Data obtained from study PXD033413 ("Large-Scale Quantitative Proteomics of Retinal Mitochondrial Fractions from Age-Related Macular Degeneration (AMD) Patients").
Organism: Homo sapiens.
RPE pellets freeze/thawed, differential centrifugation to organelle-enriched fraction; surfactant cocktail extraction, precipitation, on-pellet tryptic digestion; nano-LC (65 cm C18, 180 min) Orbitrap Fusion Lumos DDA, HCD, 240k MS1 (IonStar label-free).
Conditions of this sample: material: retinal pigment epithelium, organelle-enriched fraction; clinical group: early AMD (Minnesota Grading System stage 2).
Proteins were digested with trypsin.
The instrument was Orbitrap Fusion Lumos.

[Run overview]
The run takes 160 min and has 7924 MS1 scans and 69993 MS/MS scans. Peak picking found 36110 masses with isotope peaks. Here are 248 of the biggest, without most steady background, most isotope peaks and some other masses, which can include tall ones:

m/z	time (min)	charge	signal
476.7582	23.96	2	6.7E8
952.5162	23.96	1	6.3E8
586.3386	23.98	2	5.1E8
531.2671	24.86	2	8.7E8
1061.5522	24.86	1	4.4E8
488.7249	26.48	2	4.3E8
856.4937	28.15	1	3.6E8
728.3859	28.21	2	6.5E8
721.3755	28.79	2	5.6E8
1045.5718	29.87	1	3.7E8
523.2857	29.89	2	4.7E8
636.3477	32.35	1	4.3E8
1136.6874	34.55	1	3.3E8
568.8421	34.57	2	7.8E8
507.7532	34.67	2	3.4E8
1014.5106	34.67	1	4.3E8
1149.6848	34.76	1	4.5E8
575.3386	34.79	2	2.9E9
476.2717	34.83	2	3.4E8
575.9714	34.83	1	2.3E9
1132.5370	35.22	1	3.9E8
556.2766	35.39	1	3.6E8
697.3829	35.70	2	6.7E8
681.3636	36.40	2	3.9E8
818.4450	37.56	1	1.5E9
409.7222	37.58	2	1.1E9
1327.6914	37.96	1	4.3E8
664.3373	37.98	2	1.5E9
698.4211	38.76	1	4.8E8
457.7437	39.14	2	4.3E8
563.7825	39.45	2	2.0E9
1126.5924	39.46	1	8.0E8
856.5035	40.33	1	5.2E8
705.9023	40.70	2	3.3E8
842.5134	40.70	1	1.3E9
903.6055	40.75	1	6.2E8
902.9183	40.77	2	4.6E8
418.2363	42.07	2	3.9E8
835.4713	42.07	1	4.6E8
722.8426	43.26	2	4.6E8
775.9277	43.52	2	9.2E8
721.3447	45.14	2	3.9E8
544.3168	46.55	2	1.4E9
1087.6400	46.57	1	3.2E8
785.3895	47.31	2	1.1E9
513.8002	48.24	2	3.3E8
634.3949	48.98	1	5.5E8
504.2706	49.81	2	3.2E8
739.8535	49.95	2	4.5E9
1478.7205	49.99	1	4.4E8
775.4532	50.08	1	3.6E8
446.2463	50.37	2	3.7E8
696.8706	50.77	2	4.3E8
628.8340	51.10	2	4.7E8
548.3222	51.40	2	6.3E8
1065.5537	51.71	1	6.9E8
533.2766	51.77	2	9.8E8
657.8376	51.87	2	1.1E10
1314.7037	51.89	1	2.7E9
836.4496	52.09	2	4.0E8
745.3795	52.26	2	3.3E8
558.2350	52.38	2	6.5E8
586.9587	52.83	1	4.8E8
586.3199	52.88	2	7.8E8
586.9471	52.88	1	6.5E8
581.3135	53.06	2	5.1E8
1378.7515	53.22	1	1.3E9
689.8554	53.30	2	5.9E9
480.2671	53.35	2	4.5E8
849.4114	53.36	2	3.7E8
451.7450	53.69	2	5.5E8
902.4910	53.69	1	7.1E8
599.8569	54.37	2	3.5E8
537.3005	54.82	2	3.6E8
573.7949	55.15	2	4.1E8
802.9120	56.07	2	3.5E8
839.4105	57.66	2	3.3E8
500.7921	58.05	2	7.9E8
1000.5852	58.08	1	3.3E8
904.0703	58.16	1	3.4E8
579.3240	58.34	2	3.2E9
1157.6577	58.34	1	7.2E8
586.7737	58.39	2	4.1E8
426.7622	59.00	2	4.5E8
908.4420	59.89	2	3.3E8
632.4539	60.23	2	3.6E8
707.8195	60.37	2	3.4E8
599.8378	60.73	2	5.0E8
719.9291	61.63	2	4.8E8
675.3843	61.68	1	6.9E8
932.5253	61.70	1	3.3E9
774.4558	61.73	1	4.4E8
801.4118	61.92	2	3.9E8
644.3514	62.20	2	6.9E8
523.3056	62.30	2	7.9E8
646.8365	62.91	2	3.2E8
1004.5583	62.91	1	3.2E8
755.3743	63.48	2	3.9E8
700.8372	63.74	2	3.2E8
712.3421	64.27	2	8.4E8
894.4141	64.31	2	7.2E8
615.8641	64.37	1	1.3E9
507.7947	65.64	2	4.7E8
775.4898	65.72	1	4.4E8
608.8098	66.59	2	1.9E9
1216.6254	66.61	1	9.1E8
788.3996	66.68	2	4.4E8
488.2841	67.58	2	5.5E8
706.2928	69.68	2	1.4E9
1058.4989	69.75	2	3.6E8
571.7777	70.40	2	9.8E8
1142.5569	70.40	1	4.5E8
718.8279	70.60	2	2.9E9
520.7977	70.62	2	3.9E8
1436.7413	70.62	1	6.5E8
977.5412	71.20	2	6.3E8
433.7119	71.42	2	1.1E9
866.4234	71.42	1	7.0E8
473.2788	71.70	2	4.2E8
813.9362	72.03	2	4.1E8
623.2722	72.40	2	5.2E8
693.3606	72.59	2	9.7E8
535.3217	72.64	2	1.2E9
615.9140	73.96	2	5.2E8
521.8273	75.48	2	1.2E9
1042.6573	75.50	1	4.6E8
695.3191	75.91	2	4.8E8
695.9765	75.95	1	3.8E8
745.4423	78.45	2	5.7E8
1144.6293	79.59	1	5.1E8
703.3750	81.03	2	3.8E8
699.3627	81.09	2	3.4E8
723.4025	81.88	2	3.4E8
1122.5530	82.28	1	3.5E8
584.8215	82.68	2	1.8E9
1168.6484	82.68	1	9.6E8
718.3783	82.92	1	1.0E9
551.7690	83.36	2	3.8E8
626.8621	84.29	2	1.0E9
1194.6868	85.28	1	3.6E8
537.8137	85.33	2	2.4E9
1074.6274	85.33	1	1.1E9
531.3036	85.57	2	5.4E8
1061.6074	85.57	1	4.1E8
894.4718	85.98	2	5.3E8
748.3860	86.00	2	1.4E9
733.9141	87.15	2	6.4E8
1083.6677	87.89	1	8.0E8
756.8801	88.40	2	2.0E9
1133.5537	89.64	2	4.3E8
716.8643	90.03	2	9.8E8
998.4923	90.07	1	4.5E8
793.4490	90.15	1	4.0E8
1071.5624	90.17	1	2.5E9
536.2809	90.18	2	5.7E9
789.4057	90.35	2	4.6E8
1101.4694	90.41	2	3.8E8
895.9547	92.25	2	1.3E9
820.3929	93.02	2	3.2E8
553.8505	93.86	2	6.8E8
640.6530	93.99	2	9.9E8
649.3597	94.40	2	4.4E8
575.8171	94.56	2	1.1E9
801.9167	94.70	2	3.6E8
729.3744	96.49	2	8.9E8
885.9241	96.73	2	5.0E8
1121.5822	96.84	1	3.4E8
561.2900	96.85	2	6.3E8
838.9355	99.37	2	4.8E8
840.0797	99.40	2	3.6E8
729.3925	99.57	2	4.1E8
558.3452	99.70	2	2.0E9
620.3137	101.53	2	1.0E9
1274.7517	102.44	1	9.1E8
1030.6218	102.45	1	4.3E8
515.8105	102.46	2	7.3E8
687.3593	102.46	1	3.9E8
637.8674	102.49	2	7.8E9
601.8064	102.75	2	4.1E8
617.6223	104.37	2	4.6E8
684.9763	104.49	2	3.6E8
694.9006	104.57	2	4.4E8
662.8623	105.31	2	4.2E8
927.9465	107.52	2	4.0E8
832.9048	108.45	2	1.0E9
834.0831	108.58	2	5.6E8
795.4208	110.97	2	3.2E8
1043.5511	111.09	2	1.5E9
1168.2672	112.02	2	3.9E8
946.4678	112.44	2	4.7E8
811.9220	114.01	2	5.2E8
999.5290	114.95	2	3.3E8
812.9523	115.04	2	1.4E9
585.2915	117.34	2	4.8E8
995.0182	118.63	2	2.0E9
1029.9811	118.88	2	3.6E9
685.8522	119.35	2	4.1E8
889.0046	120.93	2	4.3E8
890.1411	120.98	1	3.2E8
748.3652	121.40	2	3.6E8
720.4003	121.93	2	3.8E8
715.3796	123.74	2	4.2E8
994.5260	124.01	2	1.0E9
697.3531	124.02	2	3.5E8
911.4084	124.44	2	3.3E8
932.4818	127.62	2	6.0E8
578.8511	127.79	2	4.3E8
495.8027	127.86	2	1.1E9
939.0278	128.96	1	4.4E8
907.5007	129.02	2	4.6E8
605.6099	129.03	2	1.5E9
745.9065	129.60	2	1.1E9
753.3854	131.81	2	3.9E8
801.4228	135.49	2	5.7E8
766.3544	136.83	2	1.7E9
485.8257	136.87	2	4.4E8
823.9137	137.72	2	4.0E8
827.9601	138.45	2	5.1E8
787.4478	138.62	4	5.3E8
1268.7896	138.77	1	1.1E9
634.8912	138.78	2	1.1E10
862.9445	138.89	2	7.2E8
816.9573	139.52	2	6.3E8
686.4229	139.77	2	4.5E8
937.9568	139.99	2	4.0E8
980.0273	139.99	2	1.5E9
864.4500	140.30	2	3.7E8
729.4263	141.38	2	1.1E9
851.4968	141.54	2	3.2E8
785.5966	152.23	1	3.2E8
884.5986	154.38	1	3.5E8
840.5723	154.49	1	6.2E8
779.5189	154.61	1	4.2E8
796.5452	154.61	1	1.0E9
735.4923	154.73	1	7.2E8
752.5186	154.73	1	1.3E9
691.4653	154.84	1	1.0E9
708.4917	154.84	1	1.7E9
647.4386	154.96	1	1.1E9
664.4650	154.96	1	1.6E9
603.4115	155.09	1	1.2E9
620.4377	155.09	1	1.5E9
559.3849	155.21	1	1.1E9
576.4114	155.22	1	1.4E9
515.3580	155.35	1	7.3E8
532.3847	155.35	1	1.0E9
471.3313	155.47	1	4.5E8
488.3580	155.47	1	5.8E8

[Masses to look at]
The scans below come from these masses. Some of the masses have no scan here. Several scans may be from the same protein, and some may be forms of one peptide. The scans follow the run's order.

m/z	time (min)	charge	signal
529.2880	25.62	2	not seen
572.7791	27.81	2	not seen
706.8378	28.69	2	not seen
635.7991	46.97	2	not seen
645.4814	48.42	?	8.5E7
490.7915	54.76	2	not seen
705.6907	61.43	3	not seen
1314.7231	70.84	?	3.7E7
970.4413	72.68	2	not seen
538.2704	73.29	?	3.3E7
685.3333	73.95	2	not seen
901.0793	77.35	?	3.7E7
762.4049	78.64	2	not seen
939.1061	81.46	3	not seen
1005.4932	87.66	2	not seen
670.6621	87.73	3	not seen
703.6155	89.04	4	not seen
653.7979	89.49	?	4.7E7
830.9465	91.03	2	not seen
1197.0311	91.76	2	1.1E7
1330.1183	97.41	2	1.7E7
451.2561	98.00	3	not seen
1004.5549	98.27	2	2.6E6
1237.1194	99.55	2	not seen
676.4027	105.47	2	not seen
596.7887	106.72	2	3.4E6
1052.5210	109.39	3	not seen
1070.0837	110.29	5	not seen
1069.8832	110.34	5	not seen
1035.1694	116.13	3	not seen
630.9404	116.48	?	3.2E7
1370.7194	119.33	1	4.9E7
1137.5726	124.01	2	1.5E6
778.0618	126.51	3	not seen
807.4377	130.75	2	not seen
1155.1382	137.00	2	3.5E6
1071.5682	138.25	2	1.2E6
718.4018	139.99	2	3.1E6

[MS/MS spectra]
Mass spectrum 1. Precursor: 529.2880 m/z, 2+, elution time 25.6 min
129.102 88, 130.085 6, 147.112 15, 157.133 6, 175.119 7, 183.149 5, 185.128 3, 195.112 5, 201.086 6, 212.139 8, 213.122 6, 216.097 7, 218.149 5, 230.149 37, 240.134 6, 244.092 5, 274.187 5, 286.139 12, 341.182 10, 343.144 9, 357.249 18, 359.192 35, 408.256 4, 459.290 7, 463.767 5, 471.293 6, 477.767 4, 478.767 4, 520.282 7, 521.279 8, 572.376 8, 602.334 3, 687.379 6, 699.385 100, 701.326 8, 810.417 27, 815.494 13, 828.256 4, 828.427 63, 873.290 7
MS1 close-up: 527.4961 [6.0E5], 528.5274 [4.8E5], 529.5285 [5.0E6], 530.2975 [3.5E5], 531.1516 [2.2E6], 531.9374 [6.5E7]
Interpretation: TKEPMNPIK
Assignment confidence: high
From: Inorganic pyrophosphatase 2, mitochondrial (PPA2, Q9H2U2)
Matched peaks: 147.112 = y1, 357.249 = y3, 471.293 = y4, 602.334 = y5, 699.385 = y6, 828.427 = y7, 478.767 = y8²⁺, 230.149 = b2, 359.192 = b3, 701.326 = b6, 129.102 = y1-H2O, 130.085 = y1-NH3, 810.417 = y7-H2O, 212.139 = b2-H2O, 213.122 = b2-NH3, 341.182 = b3-H2O, 520.282 = p-H2O²⁺, 343.144 = internal PMN

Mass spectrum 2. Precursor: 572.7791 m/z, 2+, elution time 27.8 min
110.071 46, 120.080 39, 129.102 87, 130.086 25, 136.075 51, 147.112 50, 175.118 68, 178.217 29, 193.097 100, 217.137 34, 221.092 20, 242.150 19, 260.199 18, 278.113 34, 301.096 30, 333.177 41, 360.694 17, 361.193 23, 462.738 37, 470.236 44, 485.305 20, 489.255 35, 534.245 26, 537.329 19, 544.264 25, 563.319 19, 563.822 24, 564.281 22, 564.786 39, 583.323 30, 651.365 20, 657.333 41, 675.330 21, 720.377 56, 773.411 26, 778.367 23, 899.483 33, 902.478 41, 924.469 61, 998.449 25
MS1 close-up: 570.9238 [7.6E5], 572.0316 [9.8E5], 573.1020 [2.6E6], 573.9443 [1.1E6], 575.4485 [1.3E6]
Interpretation: GYGFHLHGEK
Assignment confidence: high
From: Na(+)/H(+) exchange regulatory cofactor NHE-RF1 (NHERF1, O14745) (or a close relative)
Matched peaks: 147.112 = y1, 333.177 = y3, 470.236 = y4, 583.323 = y5, 720.377 = y6, 360.694 = y6²⁺, 924.469 = y8, 462.738 = y8²⁺, 544.264 = y9²⁺, 221.092 = b2, 278.113 = b3, 675.330 = b6, 998.449 = b9, 129.102 = y1-H2O, 130.086 = y1-NH3, 193.097 = a2, 110.071 = Imm-H, 120.080 = Imm-F, 136.075 = Imm-Y

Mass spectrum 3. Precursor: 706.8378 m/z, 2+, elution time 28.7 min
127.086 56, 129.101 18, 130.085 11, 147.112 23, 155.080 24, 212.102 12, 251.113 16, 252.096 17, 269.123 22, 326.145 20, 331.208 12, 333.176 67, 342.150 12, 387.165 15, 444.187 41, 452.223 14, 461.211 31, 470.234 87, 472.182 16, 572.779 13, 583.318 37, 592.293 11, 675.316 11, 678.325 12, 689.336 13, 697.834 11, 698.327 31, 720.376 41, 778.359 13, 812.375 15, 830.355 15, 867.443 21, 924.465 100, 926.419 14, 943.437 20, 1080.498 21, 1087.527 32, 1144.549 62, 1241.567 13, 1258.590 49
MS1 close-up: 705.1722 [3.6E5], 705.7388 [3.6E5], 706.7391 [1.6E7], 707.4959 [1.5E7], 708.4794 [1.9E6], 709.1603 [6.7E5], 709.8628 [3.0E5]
Compared with scan 2, this peptide measures about 268.12 Da heavier. The peaks in common include that scan's y1, y3, y4, y5, y6 and y8. Moved by the same mass, divided by the ion's charge: scan 2's b6 to 943.437 (b9 here), y9²⁺ to 678.325 (y12²⁺ here).
Interpretation: GPNGYGFHLHGEK
Assignment confidence: high
From: Na(+)/H(+) exchange regulatory cofactor NHE-RF1 (NHERF1, O14745)
Matched peaks: 147.112 = y1, 333.176 = y3, 470.234 = y4, 583.318 = y5, 720.376 = y6, 867.443 = y7, 924.465 = y8, 1087.527 = y9, 1144.549 = y10, 572.779 = y10²⁺, 1258.590 = y11, 678.325 = y12²⁺, 155.080 = b2, 269.123 = b3, 326.145 = b4, 830.355 = b8, 943.437 = b9, 1080.498 = b10, 129.101 = y1-H2O, 130.085 = y1-NH3, 452.223 = y4-H2O, 1241.567 = y11-NH3, 251.113 = b3-H2O, 252.096 = b3-NH3, 472.182 = b5-NH3, 926.419 = b9-NH3, 127.086 = a2, 697.834 = p-H2O²⁺, 698.327 = p-NH3²⁺, 212.102 = internal PN

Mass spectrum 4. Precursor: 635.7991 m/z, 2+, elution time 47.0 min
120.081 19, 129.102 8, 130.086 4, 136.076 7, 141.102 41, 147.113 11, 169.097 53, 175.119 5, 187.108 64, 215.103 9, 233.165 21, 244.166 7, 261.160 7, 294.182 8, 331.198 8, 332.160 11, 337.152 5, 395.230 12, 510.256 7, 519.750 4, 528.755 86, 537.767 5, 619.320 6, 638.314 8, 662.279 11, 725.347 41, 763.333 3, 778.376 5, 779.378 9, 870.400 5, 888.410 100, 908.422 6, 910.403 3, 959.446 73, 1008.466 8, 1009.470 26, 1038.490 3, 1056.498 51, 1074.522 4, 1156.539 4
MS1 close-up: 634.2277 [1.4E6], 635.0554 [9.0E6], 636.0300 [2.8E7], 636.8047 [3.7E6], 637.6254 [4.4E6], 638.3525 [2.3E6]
Interpretation: DVPAYSQDTFK
Assignment confidence: high
From: Dolichyl-diphosphooligosaccharide--protein glycosyltransferase subunit 1 (RPN1, P04843)
Matched peaks: 147.113 = y1, 294.182 = y2, 395.230 = y3, 510.256 = y4, 638.314 = y5, 725.347 = y6, 888.410 = y7, 959.446 = y8, 1056.498 = y9, 528.755 = y9²⁺, 215.103 = b2, 129.102 = y1-H2O, 130.086 = y1-NH3, 870.400 = y7-H2O, 1038.490 = y9-H2O, 519.750 = y9-H2O²⁺, 187.108 = a2, 141.102 = internal PA-CO, 169.097 = internal PA, 332.160 = internal PAY, 662.279 = internal PAYSQD, 120.081 = Imm-F, 136.076 = Imm-Y

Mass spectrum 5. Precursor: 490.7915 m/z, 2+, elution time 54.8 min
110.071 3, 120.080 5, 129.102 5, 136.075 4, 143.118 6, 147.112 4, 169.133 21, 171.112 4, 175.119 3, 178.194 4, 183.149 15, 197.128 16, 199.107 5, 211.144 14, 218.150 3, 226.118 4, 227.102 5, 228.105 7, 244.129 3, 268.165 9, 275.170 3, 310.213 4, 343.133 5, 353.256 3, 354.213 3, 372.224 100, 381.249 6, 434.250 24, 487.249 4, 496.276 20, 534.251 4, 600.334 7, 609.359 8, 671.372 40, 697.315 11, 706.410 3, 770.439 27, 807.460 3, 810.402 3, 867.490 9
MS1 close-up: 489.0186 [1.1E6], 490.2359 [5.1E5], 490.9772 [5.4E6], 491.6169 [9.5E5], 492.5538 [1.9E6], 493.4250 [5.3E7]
Interpretation: LPVALDPGAK
Assignment confidence: high
From: Dolichyl-diphosphooligosaccharide--protein glycosyltransferase subunit 1 (RPN1, P04843)
Matched peaks: 147.112 = y1, 218.150 = y2, 275.170 = y3, 372.224 = y4, 487.249 = y5, 244.129 = y5²⁺, 600.334 = y6, 671.372 = y7, 770.439 = y8, 867.490 = y9, 434.250 = y9²⁺, 211.144 = b2, 310.213 = b3, 381.249 = b4, 609.359 = b6, 706.410 = b7, 129.102 = y1-H2O, 354.213 = y4-H2O, 183.149 = a2, 353.256 = a4, 143.118 = internal VA-CO, 169.133 = internal PV-CO, 171.112 = internal VA, 197.128 = internal PV, 226.118 = internal PGA, 268.165 = internal PVA, 496.276 = internal PVALD

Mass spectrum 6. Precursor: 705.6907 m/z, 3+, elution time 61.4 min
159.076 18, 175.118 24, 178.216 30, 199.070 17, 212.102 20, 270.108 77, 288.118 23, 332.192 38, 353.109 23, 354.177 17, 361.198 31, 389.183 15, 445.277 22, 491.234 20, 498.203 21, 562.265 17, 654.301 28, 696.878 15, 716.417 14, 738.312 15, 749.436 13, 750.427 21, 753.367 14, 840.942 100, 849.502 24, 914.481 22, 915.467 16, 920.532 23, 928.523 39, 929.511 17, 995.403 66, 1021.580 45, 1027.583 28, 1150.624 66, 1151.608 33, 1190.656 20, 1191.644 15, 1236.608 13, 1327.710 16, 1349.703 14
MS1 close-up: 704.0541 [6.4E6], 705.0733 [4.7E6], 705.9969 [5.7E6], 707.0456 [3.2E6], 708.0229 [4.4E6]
Interpretation: ASEFPGAQHYVGGNAALIGQK
Assignment confidence: fairly high
From: ADP-dependent glucokinase (ADPGK, Q9BRR6)
Matched peaks: 332.192 = y3, 445.277 = y4, 928.523 = y10, 1027.583 = y11, 1190.656 = y12, 1327.710 = y13, 840.942 = y17²⁺, 914.481 = y18²⁺, 159.076 = b2, 288.118 = b3, 270.108 = b3-H2O, 354.177 = internal PGAQ, 491.234 = internal PGAQH, 654.301 = internal PGAQHY

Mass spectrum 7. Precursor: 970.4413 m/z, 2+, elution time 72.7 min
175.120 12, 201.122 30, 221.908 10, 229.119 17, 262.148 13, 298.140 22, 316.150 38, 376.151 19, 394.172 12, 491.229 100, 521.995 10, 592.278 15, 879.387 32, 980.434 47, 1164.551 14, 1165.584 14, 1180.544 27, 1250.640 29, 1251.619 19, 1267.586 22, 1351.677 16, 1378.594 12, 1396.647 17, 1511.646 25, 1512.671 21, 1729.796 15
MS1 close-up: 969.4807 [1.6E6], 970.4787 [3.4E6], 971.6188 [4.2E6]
Interpretation: DLSIDESSLTGETTPC(cam)SK
Assignment confidence: high
From: Calcium-transporting ATPase type 2C member 1 (ATP2C1, P98194)
Matched peaks: 394.172 = y3, 491.229 = y4, 592.278 = y5, 879.387 = y8, 980.434 = y9, 1180.544 = y11, 1267.586 = y12, 1511.646 = y14, 229.119 = b2, 316.150 = b3, 298.140 = b3-H2O, 201.122 = a2

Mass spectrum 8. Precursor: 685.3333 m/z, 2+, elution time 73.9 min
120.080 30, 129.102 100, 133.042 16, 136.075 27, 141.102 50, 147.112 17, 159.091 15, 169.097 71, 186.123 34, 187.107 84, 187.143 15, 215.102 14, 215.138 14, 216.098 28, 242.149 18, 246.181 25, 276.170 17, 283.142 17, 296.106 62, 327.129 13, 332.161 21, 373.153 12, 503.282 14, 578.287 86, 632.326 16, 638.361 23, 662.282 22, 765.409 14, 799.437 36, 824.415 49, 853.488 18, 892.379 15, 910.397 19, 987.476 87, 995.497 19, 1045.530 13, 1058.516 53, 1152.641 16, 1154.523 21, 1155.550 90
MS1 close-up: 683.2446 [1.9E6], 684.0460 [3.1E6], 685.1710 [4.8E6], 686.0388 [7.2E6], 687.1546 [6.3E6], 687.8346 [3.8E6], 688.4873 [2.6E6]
Against scan 4, this peptide measures about 99.07 Da heavier. The peaks in common include scan 4's b2. Moved by the same mass, divided by the ion's charge: that scan's y1 to 246.181 (y2 here), y6 to 824.415 (y7 here), y7 to 987.476 (y8 here), y8 to 1058.516 (y9 here), y9²⁺ to 578.287 (y10²⁺ here).
Interpretation: DVPAYSQDTFKV
Assignment confidence: fairly high
From: Dolichyl-diphosphooligosaccharide--protein glycosyltransferase subunit 1 (RPN1, P04843)
Matched peaks: 246.181 = y2, 824.415 = y7, 987.476 = y8, 1058.516 = y9, 578.287 = y10²⁺, 215.102 = b2, 187.107 = a2, 141.102 = internal PA-CO, 169.097 = internal PA, 216.098 = internal SQ, 276.170 = internal FK, 332.161 = internal PAY, 120.080 = Imm-F, 136.075 = Imm-Y

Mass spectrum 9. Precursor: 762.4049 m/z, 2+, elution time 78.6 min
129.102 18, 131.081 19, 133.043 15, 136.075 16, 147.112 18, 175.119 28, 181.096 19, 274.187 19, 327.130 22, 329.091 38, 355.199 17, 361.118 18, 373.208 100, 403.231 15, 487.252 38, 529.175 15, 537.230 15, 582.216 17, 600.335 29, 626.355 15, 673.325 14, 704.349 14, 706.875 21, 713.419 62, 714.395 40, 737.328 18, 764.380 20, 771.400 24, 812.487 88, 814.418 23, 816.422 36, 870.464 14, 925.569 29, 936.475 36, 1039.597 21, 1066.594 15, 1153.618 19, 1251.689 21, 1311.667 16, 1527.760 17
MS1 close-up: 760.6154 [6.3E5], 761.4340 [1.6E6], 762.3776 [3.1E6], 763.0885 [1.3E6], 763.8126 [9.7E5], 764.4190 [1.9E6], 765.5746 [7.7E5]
Interpretation: SAGGPDNLVLLNPEK
Assignment confidence: high
From: Alpha-adducin (ADD1, P35611)
Matched peaks: 147.112 = y1, 373.208 = y3, 487.252 = y4, 600.335 = y5, 713.419 = y6, 812.487 = y7, 925.569 = y8, 1251.689 = y11, 626.355 = y11²⁺, 129.102 = y1-H2O, 355.199 = y3-H2O, 582.216 = b7-NH3, 131.081 = a2, 327.130 = internal PDN

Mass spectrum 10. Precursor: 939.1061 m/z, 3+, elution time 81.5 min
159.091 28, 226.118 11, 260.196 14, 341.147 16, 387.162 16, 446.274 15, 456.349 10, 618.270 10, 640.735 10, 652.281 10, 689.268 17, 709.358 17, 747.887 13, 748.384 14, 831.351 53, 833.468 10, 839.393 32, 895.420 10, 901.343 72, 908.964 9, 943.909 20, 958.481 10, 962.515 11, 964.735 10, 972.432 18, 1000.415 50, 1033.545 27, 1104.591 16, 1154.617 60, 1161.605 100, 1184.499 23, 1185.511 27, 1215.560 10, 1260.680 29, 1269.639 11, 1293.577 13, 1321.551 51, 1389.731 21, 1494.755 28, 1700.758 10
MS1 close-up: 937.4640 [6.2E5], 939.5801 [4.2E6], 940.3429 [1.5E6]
Interpretation: RDDGNMPDVPSHPQDPQGPSLEWLK
Assignment confidence: high
From: NADH dehydrogenase [ubiquinone] 1 alpha subcomplex subunit 3 (NDUFA3, O95167)
Matched peaks: 260.196 = y2, 446.274 = y3, 1154.617 = y10, 1269.639 = y11, 1494.755 = y13, 747.887 = y13²⁺, 387.162 = b3, 689.268 = b6, 901.343 = b8, 1000.415 = b9, 1184.499 = b11, 1321.551 = b12, 831.351 = b15²⁺, 943.909 = b17²⁺, 1185.511 = b22²⁺, 652.281 = b12-H2O²⁺, 226.118 = internal PQ, 341.147 = internal PQD, 159.091 = Imm-W, 748.384 = y13²⁺ M+1

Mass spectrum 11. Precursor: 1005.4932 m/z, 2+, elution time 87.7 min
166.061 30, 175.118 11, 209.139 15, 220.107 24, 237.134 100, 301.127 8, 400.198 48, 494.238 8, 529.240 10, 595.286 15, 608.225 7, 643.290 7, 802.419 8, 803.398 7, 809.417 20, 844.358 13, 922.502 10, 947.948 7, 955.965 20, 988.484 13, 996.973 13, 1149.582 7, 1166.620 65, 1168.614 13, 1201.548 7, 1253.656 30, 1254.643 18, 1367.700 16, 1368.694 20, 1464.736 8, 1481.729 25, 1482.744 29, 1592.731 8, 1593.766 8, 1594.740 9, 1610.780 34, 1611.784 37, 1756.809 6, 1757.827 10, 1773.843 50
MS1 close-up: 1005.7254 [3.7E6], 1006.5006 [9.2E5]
Interpretation: VHYENNSPFLTITSMTR
Assignment confidence: high
From: Dolichyl-diphosphooligosaccharide--protein glycosyltransferase subunit 1 (RPN1, P04843)
Matched peaks: 175.118 = y1, 494.238 = y4, 595.286 = y5, 809.417 = y7, 922.502 = y8, 1166.620 = y10, 1253.656 = y11, 1367.700 = y12, 1481.729 = y13, 1610.780 = y14, 1773.843 = y15, 237.134 = b2, 400.198 = b3, 529.240 = b4, 844.358 = b7, 1593.766 = y14-NH3, 1756.809 = y15-NH3, 209.139 = a2, 996.973 = p-NH3²⁺, 301.127 = internal HY, 1368.694 = y12 M+1, 1482.744 = y13 M+1, 1611.784 = y14 M+1, 1757.827 = y15-NH3 M+1

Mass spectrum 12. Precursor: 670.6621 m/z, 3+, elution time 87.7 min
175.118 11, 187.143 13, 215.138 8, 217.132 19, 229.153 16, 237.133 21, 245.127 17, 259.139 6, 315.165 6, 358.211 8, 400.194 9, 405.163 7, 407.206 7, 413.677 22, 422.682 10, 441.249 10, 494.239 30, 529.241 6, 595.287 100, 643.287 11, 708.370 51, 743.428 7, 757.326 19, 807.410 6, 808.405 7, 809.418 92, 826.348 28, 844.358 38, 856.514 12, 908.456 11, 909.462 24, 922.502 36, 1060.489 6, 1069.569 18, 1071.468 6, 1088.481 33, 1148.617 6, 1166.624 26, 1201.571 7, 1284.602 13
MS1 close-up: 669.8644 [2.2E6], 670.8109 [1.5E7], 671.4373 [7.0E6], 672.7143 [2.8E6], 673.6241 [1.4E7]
The same neutral mass as scan 11, at another charge and at about the same time. Shared peaks include scan 11's b4, b7, y1, y4, y5, y7, y8 and y10.
Interpretation: VHYENNSPFLTITSMTR
Assignment confidence: high
From: Dolichyl-diphosphooligosaccharide--protein glycosyltransferase subunit 1 (RPN1, P04843)
Matched peaks: 175.118 = y1, 407.206 = y3, 494.239 = y4, 595.287 = y5, 708.370 = y6, 809.418 = y7, 922.502 = y8, 1069.569 = y9, 1166.624 = y10, 237.133 = b2, 400.194 = b3, 529.241 = b4, 643.287 = b5, 757.326 = b6, 844.358 = b7, 422.682 = b7²⁺, 1088.481 = b9, 1201.571 = b10, 259.139 = y2-NH3, 1148.617 = y10-H2O, 826.348 = b7-H2O, 413.677 = b7-H2O²⁺, 1284.602 = b11-H2O, 1060.489 = a9, 187.143 = internal LT-CO, 215.138 = internal LT, 217.132 = internal PF-CO, 245.127 = internal PF, 358.211 = internal PFL

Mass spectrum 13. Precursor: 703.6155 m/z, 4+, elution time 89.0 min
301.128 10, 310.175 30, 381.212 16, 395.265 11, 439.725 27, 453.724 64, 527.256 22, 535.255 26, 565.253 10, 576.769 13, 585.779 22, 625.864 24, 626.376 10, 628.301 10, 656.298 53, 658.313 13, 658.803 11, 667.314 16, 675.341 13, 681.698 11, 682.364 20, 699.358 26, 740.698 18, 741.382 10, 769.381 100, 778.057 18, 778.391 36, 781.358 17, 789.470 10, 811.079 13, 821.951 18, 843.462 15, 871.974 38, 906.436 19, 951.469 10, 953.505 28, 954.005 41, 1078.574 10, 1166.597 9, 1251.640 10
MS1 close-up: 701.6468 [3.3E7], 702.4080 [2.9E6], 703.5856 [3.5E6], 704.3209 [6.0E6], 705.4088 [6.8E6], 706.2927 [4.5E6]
Interpretation: SRAPDELHYTYLDTFGRPVIVAYK
Assignment confidence: fairly high
From: Dolichyl-diphosphooligosaccharide--protein glycosyltransferase subunit 1 (RPN1, P04843)
Matched peaks: 310.175 = y2, 381.212 = y3, 625.864 = y11²⁺, 871.974 = y15²⁺, 953.505 = y16²⁺, 681.698 = y17³⁺, 1078.574 = y18²⁺, 527.256 = b5, 656.298 = b6, 769.381 = b7, 906.436 = b8, 453.724 = b8²⁺, 535.255 = b9²⁺, 585.779 = b10²⁺, 667.314 = b11²⁺, 781.358 = b13²⁺, 1166.597 = b20²⁺, 778.057 = b20³⁺, 811.079 = b21³⁺, 1251.640 = b22²⁺, 576.769 = b10-H2O²⁺, 658.313 = b11-H2O²⁺, 658.803 = b11-NH3²⁺, 628.301 = a6, 741.382 = a7, 699.358 = p-NH3⁴⁺, 301.128 = internal HY, 778.391 = b20³⁺ M+1, 954.005 = y16²⁺ M+1

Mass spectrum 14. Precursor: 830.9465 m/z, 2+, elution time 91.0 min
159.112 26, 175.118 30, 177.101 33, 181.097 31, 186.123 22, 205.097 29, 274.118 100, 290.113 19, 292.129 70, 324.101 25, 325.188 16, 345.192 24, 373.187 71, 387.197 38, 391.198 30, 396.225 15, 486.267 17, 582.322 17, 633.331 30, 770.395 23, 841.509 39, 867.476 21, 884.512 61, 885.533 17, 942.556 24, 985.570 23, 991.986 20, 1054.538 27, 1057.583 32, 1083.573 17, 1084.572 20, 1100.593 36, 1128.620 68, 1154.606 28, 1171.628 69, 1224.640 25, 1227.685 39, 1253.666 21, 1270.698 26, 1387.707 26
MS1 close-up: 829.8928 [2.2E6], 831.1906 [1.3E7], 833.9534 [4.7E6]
Interpretation: GFSVVADTPELQR(cit)IK
Assignment confidence: very low
Next best: GFSVVADTPELQ(deam)RIK (very low)
From: LIM and SH3 domain protein 1 (LASP1, Q14847), if the peptide is right
Matched peaks (first sequence): 884.512 = y7, 985.570 = y8, 1100.593 = y9, 1171.628 = y10, 1270.698 = y11, 205.097 = b2, 292.129 = b3, 391.198 = b4, 1083.573 = y9-NH3, 1154.606 = y10-NH3, 1253.666 = y11-NH3, 274.118 = b3-H2O, 373.187 = b4-H2O, 177.101 = a2, 1084.572 = y9-NH3 M+1

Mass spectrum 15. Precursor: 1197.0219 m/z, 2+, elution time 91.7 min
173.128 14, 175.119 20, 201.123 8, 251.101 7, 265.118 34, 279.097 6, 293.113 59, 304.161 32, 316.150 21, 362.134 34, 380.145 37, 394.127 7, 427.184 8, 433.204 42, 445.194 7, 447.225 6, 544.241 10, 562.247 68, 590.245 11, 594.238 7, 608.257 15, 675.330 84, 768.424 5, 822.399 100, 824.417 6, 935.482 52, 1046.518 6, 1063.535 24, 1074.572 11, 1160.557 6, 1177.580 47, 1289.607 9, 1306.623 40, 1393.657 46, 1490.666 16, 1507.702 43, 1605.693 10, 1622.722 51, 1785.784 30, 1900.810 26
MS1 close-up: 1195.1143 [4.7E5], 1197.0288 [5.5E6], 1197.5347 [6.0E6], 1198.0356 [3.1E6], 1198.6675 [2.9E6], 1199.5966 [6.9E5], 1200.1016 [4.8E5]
Interpretation: YESLDYDNSENQLFLEEER
Assignment confidence: high
From: H(+)/Cl(-) exchange transporter 7 (CLCN7, P51798)
Matched peaks: 175.119 = y1, 304.161 = y2, 433.204 = y3, 562.247 = y4, 675.330 = y5, 822.399 = y6, 935.482 = y7, 1063.535 = y8, 1177.580 = y9, 1306.623 = y10, 1393.657 = y11, 1507.702 = y12, 1622.722 = y13, 1785.784 = y14, 1900.810 = y15, 293.113 = b2, 380.145 = b3, 608.257 = b5, 544.241 = y4-H2O, 1046.518 = y8-NH3, 1160.557 = y9-NH3, 1289.607 = y10-NH3, 1490.666 = y12-NH3, 1605.693 = y13-NH3, 362.134 = b3-H2O, 590.245 = b5-H2O, 265.118 = a2, 173.128 = internal SL-CO, 201.123 = internal SL, 251.101 = internal DY-CO, 279.097 = internal DY, 316.150 = internal SLD, 394.127 = internal DYD, 445.194 = internal ESLD

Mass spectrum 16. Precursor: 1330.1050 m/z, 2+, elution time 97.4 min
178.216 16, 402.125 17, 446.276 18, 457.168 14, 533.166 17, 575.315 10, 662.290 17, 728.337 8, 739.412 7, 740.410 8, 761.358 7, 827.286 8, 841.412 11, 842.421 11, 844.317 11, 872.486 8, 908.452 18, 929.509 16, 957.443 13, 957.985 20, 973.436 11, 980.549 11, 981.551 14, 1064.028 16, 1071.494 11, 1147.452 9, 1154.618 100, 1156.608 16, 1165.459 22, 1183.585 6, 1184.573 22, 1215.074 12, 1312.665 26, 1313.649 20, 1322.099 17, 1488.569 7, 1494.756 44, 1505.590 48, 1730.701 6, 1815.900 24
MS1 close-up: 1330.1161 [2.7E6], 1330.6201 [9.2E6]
Compared with scan 10, this peptide measures about 156.10 Da lighter. The peaks in common include scan 10's y3, y10 and y13. Shifted by that mass: scan 10's b6 to 533.166 (b5 here), b9 to 844.317 (b8 here), b12 to 1165.459 (b11 here).
Interpretation: DDGNMPDVPSHPQDPQGPSLEWLK
Assignment confidence: fairly high
From: NADH dehydrogenase [ubiquinone] 1 alpha subcomplex subunit 3 (NDUFA3, O95167)
Matched peaks: 446.276 = y3, 575.315 = y4, 872.486 = y7, 929.509 = y8, 1154.618 = y10, 1494.756 = y13, 1815.900 = y16, 908.452 = y16²⁺, 957.985 = y17²⁺, 1064.028 = y19²⁺, 1215.074 = y22²⁺, 402.125 = b4, 533.166 = b5, 844.317 = b8, 1165.459 = b11, 1505.590 = b14, 1730.701 = b16, 827.286 = b8-NH3, 1147.452 = b11-H2O, 1488.569 = b14-NH3, 662.290 = internal PSHPQD

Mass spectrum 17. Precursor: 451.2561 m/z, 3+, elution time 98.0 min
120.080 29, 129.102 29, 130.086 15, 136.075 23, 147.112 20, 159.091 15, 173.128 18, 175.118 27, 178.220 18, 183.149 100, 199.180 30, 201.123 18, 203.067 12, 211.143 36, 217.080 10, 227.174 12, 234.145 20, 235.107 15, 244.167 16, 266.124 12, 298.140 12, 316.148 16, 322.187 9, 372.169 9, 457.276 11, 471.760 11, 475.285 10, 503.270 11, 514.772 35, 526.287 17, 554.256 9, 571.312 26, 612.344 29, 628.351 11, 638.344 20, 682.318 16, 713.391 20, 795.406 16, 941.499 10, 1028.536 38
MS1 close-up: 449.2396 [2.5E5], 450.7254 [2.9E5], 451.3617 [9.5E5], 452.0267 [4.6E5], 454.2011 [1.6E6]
Interpretation: no peptide assigned

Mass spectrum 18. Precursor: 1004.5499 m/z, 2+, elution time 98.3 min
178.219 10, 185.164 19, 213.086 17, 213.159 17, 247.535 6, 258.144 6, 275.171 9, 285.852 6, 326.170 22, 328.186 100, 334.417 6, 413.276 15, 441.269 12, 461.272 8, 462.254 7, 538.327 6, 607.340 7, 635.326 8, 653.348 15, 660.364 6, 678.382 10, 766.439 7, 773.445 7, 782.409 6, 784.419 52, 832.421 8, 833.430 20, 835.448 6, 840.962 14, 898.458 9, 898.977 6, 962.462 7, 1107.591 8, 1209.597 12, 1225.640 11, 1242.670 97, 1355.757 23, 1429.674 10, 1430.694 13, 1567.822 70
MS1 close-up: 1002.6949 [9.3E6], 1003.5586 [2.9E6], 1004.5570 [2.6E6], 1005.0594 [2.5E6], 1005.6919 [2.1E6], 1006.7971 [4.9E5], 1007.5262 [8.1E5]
Interpretation: VLDLPDLPEDKLAQSVQK
Assignment confidence: high
From: Hypoxia up-regulated protein 1 (HYOU1, Q9Y4L1)
Matched peaks: 275.171 = y2, 461.272 = y4, 660.364 = y6, 773.445 = y7, 1242.670 = y11, 1355.757 = y12, 678.382 = y12²⁺, 1567.822 = y14, 784.419 = y14²⁺, 840.962 = y15²⁺, 898.458 = y16²⁺, 213.159 = b2, 328.186 = b3, 441.269 = b4, 538.327 = b5, 653.348 = b6, 766.439 = b7, 258.144 = y2-NH3, 1225.640 = y11-NH3, 185.164 = a2, 413.276 = a4, 213.086 = internal PD, 326.170 = internal DLP

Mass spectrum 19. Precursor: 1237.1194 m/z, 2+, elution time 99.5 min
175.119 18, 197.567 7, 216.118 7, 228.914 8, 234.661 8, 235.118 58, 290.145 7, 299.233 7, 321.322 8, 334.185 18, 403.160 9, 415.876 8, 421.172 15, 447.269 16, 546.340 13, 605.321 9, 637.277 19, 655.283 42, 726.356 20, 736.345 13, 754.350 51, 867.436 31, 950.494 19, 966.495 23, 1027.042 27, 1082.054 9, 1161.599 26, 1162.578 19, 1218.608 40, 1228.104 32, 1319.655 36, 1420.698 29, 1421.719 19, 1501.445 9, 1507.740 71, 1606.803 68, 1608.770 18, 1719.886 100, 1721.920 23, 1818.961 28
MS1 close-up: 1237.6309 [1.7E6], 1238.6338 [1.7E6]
Interpretation: EYQPHVIVSTTGPNPFTTLTDR
Assignment confidence: high
From: Alpha-adducin (ADD1, P35611)
Matched peaks: 175.119 = y1, 290.145 = y2, 605.321 = y5, 950.494 = y8, 1161.599 = y10, 1218.608 = y11, 1319.655 = y12, 1420.698 = y13, 1507.740 = y14, 1606.803 = y15, 1719.886 = y16, 1818.961 = y17, 1027.042 = y19²⁺, 421.172 = b3, 655.283 = b5, 754.350 = b6, 867.436 = b7, 966.495 = b8, 1082.054 = y20-H2O²⁺, 403.160 = b3-H2O, 637.277 = b5-H2O, 736.345 = b6-H2O, 726.356 = a6, 1228.104 = p-H2O²⁺, 235.118 = internal PH, 334.185 = internal PHV, 447.269 = internal PHVI, 546.340 = internal PHVIV

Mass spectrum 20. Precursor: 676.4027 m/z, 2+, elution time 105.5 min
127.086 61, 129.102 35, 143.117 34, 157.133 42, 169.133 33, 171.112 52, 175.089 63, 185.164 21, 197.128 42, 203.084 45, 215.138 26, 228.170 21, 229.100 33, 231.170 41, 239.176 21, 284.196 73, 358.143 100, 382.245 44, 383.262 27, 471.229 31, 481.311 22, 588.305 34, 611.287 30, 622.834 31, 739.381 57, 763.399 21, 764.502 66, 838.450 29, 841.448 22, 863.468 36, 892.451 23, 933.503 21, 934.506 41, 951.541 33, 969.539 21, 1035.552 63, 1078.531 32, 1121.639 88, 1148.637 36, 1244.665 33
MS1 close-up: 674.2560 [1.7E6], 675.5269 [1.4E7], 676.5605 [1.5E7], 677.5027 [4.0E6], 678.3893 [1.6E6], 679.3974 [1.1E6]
Interpretation: VAIVKPGVPMEIV
Assignment confidence: high
From: Hypoxia up-regulated protein 1 (HYOU1, Q9Y4L1)
Matched peaks: 231.170 = y2, 588.305 = y5, 841.448 = y8, 969.539 = y9, 171.112 = b2, 284.196 = b3, 383.262 = b4, 764.502 = b8, 1121.639 = b11, 951.541 = y9-H2O, 143.117 = a2, 358.143 = internal PME, 382.245 = internal VKPG, 471.229 = internal PMEI, 611.287 = internal PGVPME

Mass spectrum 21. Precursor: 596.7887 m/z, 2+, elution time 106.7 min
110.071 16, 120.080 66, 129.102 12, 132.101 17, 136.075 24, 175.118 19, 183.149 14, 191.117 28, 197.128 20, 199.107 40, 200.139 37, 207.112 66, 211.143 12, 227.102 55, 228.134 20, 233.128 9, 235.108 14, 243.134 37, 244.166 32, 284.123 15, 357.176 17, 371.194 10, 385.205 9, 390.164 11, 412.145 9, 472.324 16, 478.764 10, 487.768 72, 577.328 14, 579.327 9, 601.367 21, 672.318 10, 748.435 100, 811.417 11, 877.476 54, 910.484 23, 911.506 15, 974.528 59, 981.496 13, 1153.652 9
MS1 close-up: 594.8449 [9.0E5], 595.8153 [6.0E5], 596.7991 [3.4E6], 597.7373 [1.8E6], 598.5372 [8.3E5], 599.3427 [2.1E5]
Interpretation: NIEIDSPYEI
Assignment confidence: medium
From: Dolichyl-diphosphooligosaccharide--protein glycosyltransferase subunit 1 (RPN1, P04843), if the peptide is right
Matched peaks: 132.101 = y1, 228.134 = b2, 357.176 = b3, 672.318 = b6, 243.134 = y2-H2O, 200.139 = a2, 136.075 = Imm-Y

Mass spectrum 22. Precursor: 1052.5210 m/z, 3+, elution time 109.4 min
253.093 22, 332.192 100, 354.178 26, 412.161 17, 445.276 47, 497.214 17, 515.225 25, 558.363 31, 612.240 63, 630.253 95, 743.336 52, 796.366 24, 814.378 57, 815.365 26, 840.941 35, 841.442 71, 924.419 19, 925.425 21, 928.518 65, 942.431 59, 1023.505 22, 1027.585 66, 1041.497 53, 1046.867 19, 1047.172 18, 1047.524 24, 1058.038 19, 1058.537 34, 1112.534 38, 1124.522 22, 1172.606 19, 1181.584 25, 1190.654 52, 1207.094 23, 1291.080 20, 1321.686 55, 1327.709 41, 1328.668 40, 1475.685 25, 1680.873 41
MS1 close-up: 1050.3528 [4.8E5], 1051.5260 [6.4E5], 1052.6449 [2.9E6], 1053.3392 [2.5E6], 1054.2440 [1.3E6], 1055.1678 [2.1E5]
Compared with scan 6, the neutral mass is about 1040.49 Da heavier. Recurring here: scan 6's y3, y4, y10, y11, y12, y13 and y17²⁺.
Interpretation: ETFHDIAQVASEFPGAQHYVGGNAALIGQK
Assignment confidence: high
From: ADP-dependent glucokinase (ADPGK, Q9BRR6)
Matched peaks: 332.192 = y3, 445.276 = y4, 558.363 = y5, 928.518 = y10, 1027.585 = y11, 1190.654 = y12, 1327.709 = y13, 1680.873 = y17, 840.941 = y17²⁺, 1058.038 = y21²⁺, 1207.094 = y24²⁺, 515.225 = b4, 630.253 = b5, 743.336 = b6, 814.378 = b7, 942.431 = b8, 1041.497 = b9, 1112.534 = b10, 1475.685 = b13, 815.365 = b15²⁺, 497.214 = b4-H2O, 612.240 = b5-H2O, 796.366 = b7-H2O, 924.419 = b8-H2O, 1023.505 = b9-H2O, 1291.080 = b25-NH3²⁺, 253.093 = internal HD, 354.178 = internal PGAQ, 925.425 = b8-H2O M+1, 1058.537 = y21²⁺ M+1

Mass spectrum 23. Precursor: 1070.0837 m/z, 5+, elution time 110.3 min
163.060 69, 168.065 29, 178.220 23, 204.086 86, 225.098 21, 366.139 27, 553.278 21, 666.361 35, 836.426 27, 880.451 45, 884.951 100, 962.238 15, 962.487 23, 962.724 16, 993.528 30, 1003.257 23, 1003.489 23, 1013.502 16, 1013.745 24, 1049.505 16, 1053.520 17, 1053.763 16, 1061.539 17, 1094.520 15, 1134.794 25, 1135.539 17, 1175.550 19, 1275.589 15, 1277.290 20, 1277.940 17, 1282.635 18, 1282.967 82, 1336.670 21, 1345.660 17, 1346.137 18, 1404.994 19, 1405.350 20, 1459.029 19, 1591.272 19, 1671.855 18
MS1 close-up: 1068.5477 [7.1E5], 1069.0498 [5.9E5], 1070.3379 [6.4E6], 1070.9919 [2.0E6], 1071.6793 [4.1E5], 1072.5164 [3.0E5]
Interpretation: none found

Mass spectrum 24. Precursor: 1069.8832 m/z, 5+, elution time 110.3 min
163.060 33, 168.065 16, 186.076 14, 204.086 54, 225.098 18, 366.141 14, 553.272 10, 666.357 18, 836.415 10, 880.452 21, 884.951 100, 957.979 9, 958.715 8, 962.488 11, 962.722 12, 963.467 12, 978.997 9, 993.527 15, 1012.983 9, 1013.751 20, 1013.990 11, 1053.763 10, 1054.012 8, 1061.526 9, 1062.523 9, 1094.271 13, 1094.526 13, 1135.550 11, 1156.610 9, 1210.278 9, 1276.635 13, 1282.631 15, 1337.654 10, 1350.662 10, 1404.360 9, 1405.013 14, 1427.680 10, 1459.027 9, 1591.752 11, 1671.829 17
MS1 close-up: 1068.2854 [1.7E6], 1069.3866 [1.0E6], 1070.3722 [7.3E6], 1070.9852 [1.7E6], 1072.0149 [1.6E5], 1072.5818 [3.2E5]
Interpretation: HSTINIVDIYPMMC(cam)HILGLKPHPNN(HexNAc2Hex8)GTFGHTK
Assignment confidence: fairly high
From: Bis(5'-adenosyl)-triphosphatase ENPP4 (ENPP4, Q9Y6X5)
Matched peaks: 225.098 = b2, 553.272 = b5, 666.357 = b6, 880.452 = b8, 993.527 = b9, 1156.610 = b10, 963.467 = b16²⁺, 168.065 = HexNAc-2H2O, 186.076 = HexNAc-H2O, 204.086 = HexNAc, 366.141 = HexHexNAc, 1012.983 = Y2⁴⁺, 1282.631 = Y1³⁺, 1404.360 = Y3³⁺

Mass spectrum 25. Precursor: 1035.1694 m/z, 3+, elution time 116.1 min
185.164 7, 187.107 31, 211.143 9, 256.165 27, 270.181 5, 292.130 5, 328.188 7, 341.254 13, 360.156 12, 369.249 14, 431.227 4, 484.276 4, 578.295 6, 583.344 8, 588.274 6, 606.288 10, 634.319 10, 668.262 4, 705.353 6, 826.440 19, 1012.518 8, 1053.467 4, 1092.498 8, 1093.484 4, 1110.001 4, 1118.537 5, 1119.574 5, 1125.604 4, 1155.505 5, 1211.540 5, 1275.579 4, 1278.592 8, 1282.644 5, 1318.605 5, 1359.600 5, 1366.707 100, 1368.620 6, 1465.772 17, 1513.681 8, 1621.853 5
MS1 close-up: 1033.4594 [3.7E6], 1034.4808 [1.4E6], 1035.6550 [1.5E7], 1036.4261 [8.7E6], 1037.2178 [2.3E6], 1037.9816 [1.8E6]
Interpretation: VGVIVDVLSDTASNHNGFPVVEHADDTQPA
Assignment confidence: low
From: H(+)/Cl(-) exchange transporter 7 (CLCN7, P51798), if the peptide is right
Matched peaks: 187.107 = y2, 1278.592 = y12, 1211.540 = y23²⁺, 256.165 = b3, 369.249 = b4, 583.344 = b6, 341.254 = a4, 270.181 = internal GVI, 328.188 = internal IVD

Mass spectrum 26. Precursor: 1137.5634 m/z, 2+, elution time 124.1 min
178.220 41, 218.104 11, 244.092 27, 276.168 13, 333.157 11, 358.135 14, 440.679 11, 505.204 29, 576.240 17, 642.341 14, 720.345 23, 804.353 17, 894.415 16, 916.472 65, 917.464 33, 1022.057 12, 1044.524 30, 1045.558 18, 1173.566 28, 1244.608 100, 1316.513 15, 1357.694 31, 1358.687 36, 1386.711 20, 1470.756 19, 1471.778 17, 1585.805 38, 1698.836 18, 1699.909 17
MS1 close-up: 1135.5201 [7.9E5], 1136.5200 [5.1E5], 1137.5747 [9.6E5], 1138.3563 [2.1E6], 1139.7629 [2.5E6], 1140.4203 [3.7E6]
Interpretation: NENFAIDLIAEQPVSEVETR
Assignment confidence: high
From: NADH dehydrogenase [ubiquinone] iron-sulfur protein 6, mitochondrial (NDUFS6, O75380)
Matched peaks: 276.168 = y2, 720.345 = y6, 916.472 = y8, 1044.524 = y9, 1173.566 = y10, 1244.608 = y11, 1357.694 = y12, 1585.805 = y14, 244.092 = b2, 358.135 = b3, 505.204 = b4, 576.240 = b5, 804.353 = b7, 333.157 = internal NFA, 1358.687 = y12 M+1

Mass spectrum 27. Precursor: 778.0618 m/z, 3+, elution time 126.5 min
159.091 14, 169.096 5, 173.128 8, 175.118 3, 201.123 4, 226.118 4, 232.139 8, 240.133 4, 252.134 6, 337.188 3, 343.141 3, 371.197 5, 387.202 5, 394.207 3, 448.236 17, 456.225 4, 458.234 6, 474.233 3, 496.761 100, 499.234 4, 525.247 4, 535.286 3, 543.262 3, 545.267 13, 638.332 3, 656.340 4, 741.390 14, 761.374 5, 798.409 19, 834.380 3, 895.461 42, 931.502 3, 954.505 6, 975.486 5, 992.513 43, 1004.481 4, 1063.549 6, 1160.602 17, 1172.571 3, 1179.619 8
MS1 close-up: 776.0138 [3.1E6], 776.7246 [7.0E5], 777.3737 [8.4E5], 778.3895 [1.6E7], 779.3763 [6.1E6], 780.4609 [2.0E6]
Interpretation: SLWSSLC(cam)LGPAPAPPGPVSPEGR
Assignment confidence: high
From: ADP-dependent glucokinase (ADPGK, Q9BRR6)
Matched peaks: 175.118 = y1, 232.139 = y2, 458.234 = y4, 545.267 = y5, 741.390 = y7, 371.197 = y7²⁺, 798.409 = y8, 895.461 = y9, 448.236 = y9²⁺, 992.513 = y10, 496.761 = y10²⁺, 1063.549 = y11, 1160.602 = y12, 201.123 = b2, 387.202 = b3, 474.233 = b4, 834.380 = b7, 1004.481 = b9, 1172.571 = b11, 975.486 = y10-NH3, 456.225 = b4-H2O, 656.340 = b6-H2O, 173.128 = a2, 169.096 = internal PA, 226.118 = internal GPA, 240.133 = internal APA, 252.134 = internal PPG, 337.188 = internal PAPA, 535.286 = internal PPGPVS, 159.091 = Imm-W

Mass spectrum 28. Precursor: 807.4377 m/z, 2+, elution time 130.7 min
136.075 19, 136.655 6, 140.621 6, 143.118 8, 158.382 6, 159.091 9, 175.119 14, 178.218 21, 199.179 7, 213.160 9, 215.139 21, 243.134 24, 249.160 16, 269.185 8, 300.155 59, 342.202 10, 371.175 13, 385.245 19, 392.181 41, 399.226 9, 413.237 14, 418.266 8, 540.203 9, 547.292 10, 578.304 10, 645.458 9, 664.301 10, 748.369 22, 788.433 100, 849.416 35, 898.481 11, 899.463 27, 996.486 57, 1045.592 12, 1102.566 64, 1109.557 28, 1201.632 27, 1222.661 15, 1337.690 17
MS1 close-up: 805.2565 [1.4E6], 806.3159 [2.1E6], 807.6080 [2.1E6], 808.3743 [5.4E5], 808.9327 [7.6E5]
Interpretation: LEGLVWQPLC(cam)SLAK
Assignment confidence: high
From: Rho guanine nucleotide exchange factor 37 (ARHGEF37, A1IGU5)
Matched peaks: 418.266 = y4, 578.304 = y5, 788.433 = y7, 1102.566 = y9, 1201.632 = y10, 243.134 = b2, 300.155 = b3, 413.237 = b4, 898.481 = y8-H2O, 899.463 = y8-NH3, 215.139 = a2, 385.245 = a4, 213.160 = internal LV, 371.175 = internal PLC(cam), 399.226 = internal EGLV, 159.091 = Imm-W
Likely co-fragmented peptide: LYDLLFTNSPFQR (2+, m/z 807.42): 175.119 = y1, 392.181 = b3, 748.369 = y6, 849.416 = y7, 996.486 = y8, 1222.661 = y10, 1337.690 = y11

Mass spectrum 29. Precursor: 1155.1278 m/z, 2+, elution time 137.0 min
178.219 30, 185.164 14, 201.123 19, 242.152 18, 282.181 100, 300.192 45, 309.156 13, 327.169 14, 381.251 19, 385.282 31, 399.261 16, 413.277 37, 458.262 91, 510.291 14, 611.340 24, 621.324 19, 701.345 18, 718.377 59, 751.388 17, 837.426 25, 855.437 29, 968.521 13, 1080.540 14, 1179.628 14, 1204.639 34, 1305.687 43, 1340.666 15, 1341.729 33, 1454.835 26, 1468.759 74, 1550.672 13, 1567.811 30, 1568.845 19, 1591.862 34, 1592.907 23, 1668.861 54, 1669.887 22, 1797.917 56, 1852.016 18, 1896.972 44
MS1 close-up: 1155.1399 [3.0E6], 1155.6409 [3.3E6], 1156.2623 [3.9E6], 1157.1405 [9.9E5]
Interpretation: ISVIVETVYTHVLHPYPTQI
Assignment confidence: high
From: Dolichyl-diphosphooligosaccharide--protein glycosyltransferase subunit 1 (RPN1, P04843)
Matched peaks: 458.262 = y4, 621.324 = y5, 718.377 = y6, 855.437 = y7, 968.521 = y8, 1204.639 = y10, 1305.687 = y11, 1468.759 = y12, 1567.811 = y13, 1668.861 = y14, 1797.917 = y15, 1896.972 = y16, 201.123 = b2, 300.192 = b3, 413.277 = b4, 1341.729 = b12, 1454.835 = b13, 1591.862 = b14, 1852.016 = b16, 242.152 = y2-H2O, 701.345 = y6-NH3, 837.426 = y7-H2O, 282.181 = b3-H2O, 385.282 = a4, 399.261 = internal SVIV

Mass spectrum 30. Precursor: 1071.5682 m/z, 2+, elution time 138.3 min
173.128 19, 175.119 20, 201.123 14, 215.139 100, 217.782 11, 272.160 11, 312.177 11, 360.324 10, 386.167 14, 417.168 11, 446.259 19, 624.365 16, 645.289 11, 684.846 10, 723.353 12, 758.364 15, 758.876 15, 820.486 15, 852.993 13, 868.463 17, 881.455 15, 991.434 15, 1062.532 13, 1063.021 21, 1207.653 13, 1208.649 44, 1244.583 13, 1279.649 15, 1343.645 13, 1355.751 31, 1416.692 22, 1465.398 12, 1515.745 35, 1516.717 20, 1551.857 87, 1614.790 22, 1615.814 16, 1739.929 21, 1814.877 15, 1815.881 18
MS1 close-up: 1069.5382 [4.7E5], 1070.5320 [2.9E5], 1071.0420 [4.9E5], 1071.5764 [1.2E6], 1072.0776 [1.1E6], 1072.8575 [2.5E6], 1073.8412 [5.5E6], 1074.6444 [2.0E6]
Interpretation: SLAEDFAEQPIKDAVITVPV
Assignment confidence: fairly high
From: Hypoxia up-regulated protein 1 (HYOU1, Q9Y4L1)
Matched peaks: 215.139 = y2, 201.123 = b2, 272.160 = b3, 991.434 = b9, 1515.745 = b14, 758.364 = b14²⁺, 1614.790 = b15, 645.289 = b6-H2O, 173.128 = a2

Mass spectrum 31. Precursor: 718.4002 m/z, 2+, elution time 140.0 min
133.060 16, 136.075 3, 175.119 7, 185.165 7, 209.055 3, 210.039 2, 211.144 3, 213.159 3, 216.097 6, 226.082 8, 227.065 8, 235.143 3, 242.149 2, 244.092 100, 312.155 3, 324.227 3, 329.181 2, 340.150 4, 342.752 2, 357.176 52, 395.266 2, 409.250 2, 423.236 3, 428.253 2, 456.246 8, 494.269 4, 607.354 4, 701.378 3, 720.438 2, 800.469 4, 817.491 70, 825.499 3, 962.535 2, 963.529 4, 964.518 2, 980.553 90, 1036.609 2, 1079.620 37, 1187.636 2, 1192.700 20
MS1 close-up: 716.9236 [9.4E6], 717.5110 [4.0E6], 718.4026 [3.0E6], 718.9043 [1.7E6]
Interpretation: DQLVYPLLAFTR
Assignment confidence: high
From: F-box only protein 7 (FBXO7, Q9Y3I1)
Matched peaks: 175.119 = y1, 423.236 = y3, 494.269 = y4, 607.354 = y5, 720.438 = y6, 817.491 = y7, 409.250 = y7²⁺, 980.553 = y8, 1079.620 = y9, 1192.700 = y10, 244.092 = b2, 357.176 = b3, 456.246 = b4, 800.469 = y7-NH3, 962.535 = y8-H2O, 963.529 = y8-NH3, 226.082 = b2-H2O, 227.065 = b2-NH3, 340.150 = b3-NH3, 216.097 = a2, 329.181 = a3, 185.165 = internal LV-CO, 211.144 = internal PL, 213.159 = internal LV, 242.149 = internal QL, 324.227 = internal PLL, 395.266 = internal PLLA, 136.075 = Imm-Y

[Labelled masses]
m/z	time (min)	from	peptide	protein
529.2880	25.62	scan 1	TKEPMNPIK	PPA2
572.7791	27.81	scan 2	GYGFHLHGEK	NHERF1 (or a close relative)
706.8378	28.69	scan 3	GPNGYGFHLHGEK	NHERF1
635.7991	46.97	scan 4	DVPAYSQDTFK	RPN1
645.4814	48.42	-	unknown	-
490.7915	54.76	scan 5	LPVALDPGAK	RPN1
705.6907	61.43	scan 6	ASEFPGAQHYVGGNAALIGQK	ADPGK
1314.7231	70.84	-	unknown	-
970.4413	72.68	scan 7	DLSIDESSLTGETTPC(cam)SK	ATP2C1
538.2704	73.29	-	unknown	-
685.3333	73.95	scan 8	DVPAYSQDTFKV	RPN1
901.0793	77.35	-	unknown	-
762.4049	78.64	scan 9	SAGGPDNLVLLNPEK	ADD1
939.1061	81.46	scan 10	RDDGNMPDVPSHPQDPQGPSLEWLK	NDUFA3
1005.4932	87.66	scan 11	VHYENNSPFLTITSMTR	RPN1
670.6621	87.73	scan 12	VHYENNSPFLTITSMTR	RPN1
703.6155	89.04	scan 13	SRAPDELHYTYLDTFGRPVIVAYK	RPN1
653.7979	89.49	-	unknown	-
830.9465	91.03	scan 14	GFSVVADTPELQR(cit)IK (only a guess)	LASP1, if the peptide is right
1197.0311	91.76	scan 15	YESLDYDNSENQLFLEEER	CLCN7
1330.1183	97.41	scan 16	DDGNMPDVPSHPQDPQGPSLEWLK	NDUFA3
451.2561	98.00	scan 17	unknown	-
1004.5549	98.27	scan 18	VLDLPDLPEDKLAQSVQK	HYOU1
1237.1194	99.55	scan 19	EYQPHVIVSTTGPNPFTTLTDR	ADD1
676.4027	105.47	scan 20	VAIVKPGVPMEIV	HYOU1
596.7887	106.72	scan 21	NIEIDSPYEI (uncertain)	RPN1, if the peptide is right
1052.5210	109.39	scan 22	ETFHDIAQVASEFPGAQHYVGGNAALIGQK	ADPGK
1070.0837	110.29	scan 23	unknown	-
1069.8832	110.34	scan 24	HSTINIVDIYPMMC(cam)HILGLKPHPNN(HexNAc2Hex8)GTFGHTK	ENPP4
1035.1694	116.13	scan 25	VGVIVDVLSDTASNHNGFPVVEHADDTQPA (uncertain)	CLCN7, if the peptide is right
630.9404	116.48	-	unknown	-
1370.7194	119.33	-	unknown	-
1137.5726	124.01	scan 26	NENFAIDLIAEQPVSEVETR	NDUFS6
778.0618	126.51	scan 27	SLWSSLC(cam)LGPAPAPPGPVSPEGR	ADPGK
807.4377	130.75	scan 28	LEGLVWQPLC(cam)SLAK	ARHGEF37
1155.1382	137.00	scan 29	ISVIVETVYTHVLHPYPTQI	RPN1
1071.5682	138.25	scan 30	SLAEDFAEQPIKDAVITVPV	HYOU1
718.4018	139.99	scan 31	DQLVYPLLAFTR	FBXO7

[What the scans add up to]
- Scans 2 and 3: 2 peptides of Na(+)/H(+) exchange regulatory cofactor NHE-RF1 (NHERF1, O14745). These scans cover residues 20-32 of its 358 residues. 1 of the peptides could also come from a close relative.
- Scans 4, 5, 8, 11, 12, 13 and 29: 6 peptides of Dolichyl-diphosphooligosaccharide--protein glycosyltransferase subunit 1 (RPN1, P04843). These scans cover residues 117-146, 205-232 and 390-413 of its 607 residues. Scan 21 may belong here too.
- Scans 6, 22 and 27: 3 peptides of ADP-dependent glucokinase (ADPGK, Q9BRR6). These scans cover residues 34-56 and 137-166 of its 497 residues.
- Scans 9 and 19: 2 peptides of Alpha-adducin (ADD1, P35611). These scans cover residues 334-348 and 549-570 of its 737 residues.
- Scans 10 and 16: 2 peptides of NADH dehydrogenase [ubiquinone] 1 alpha subcomplex subunit 3 (NDUFA3, O95167). These scans cover residues 58-82 of its 84 residues.
- Scans 18, 20 and 30: 3 peptides of Hypoxia up-regulated protein 1 (HYOU1, Q9Y4L1). These scans cover residues 47-59, 159-178 and 705-722 of its 999 residues.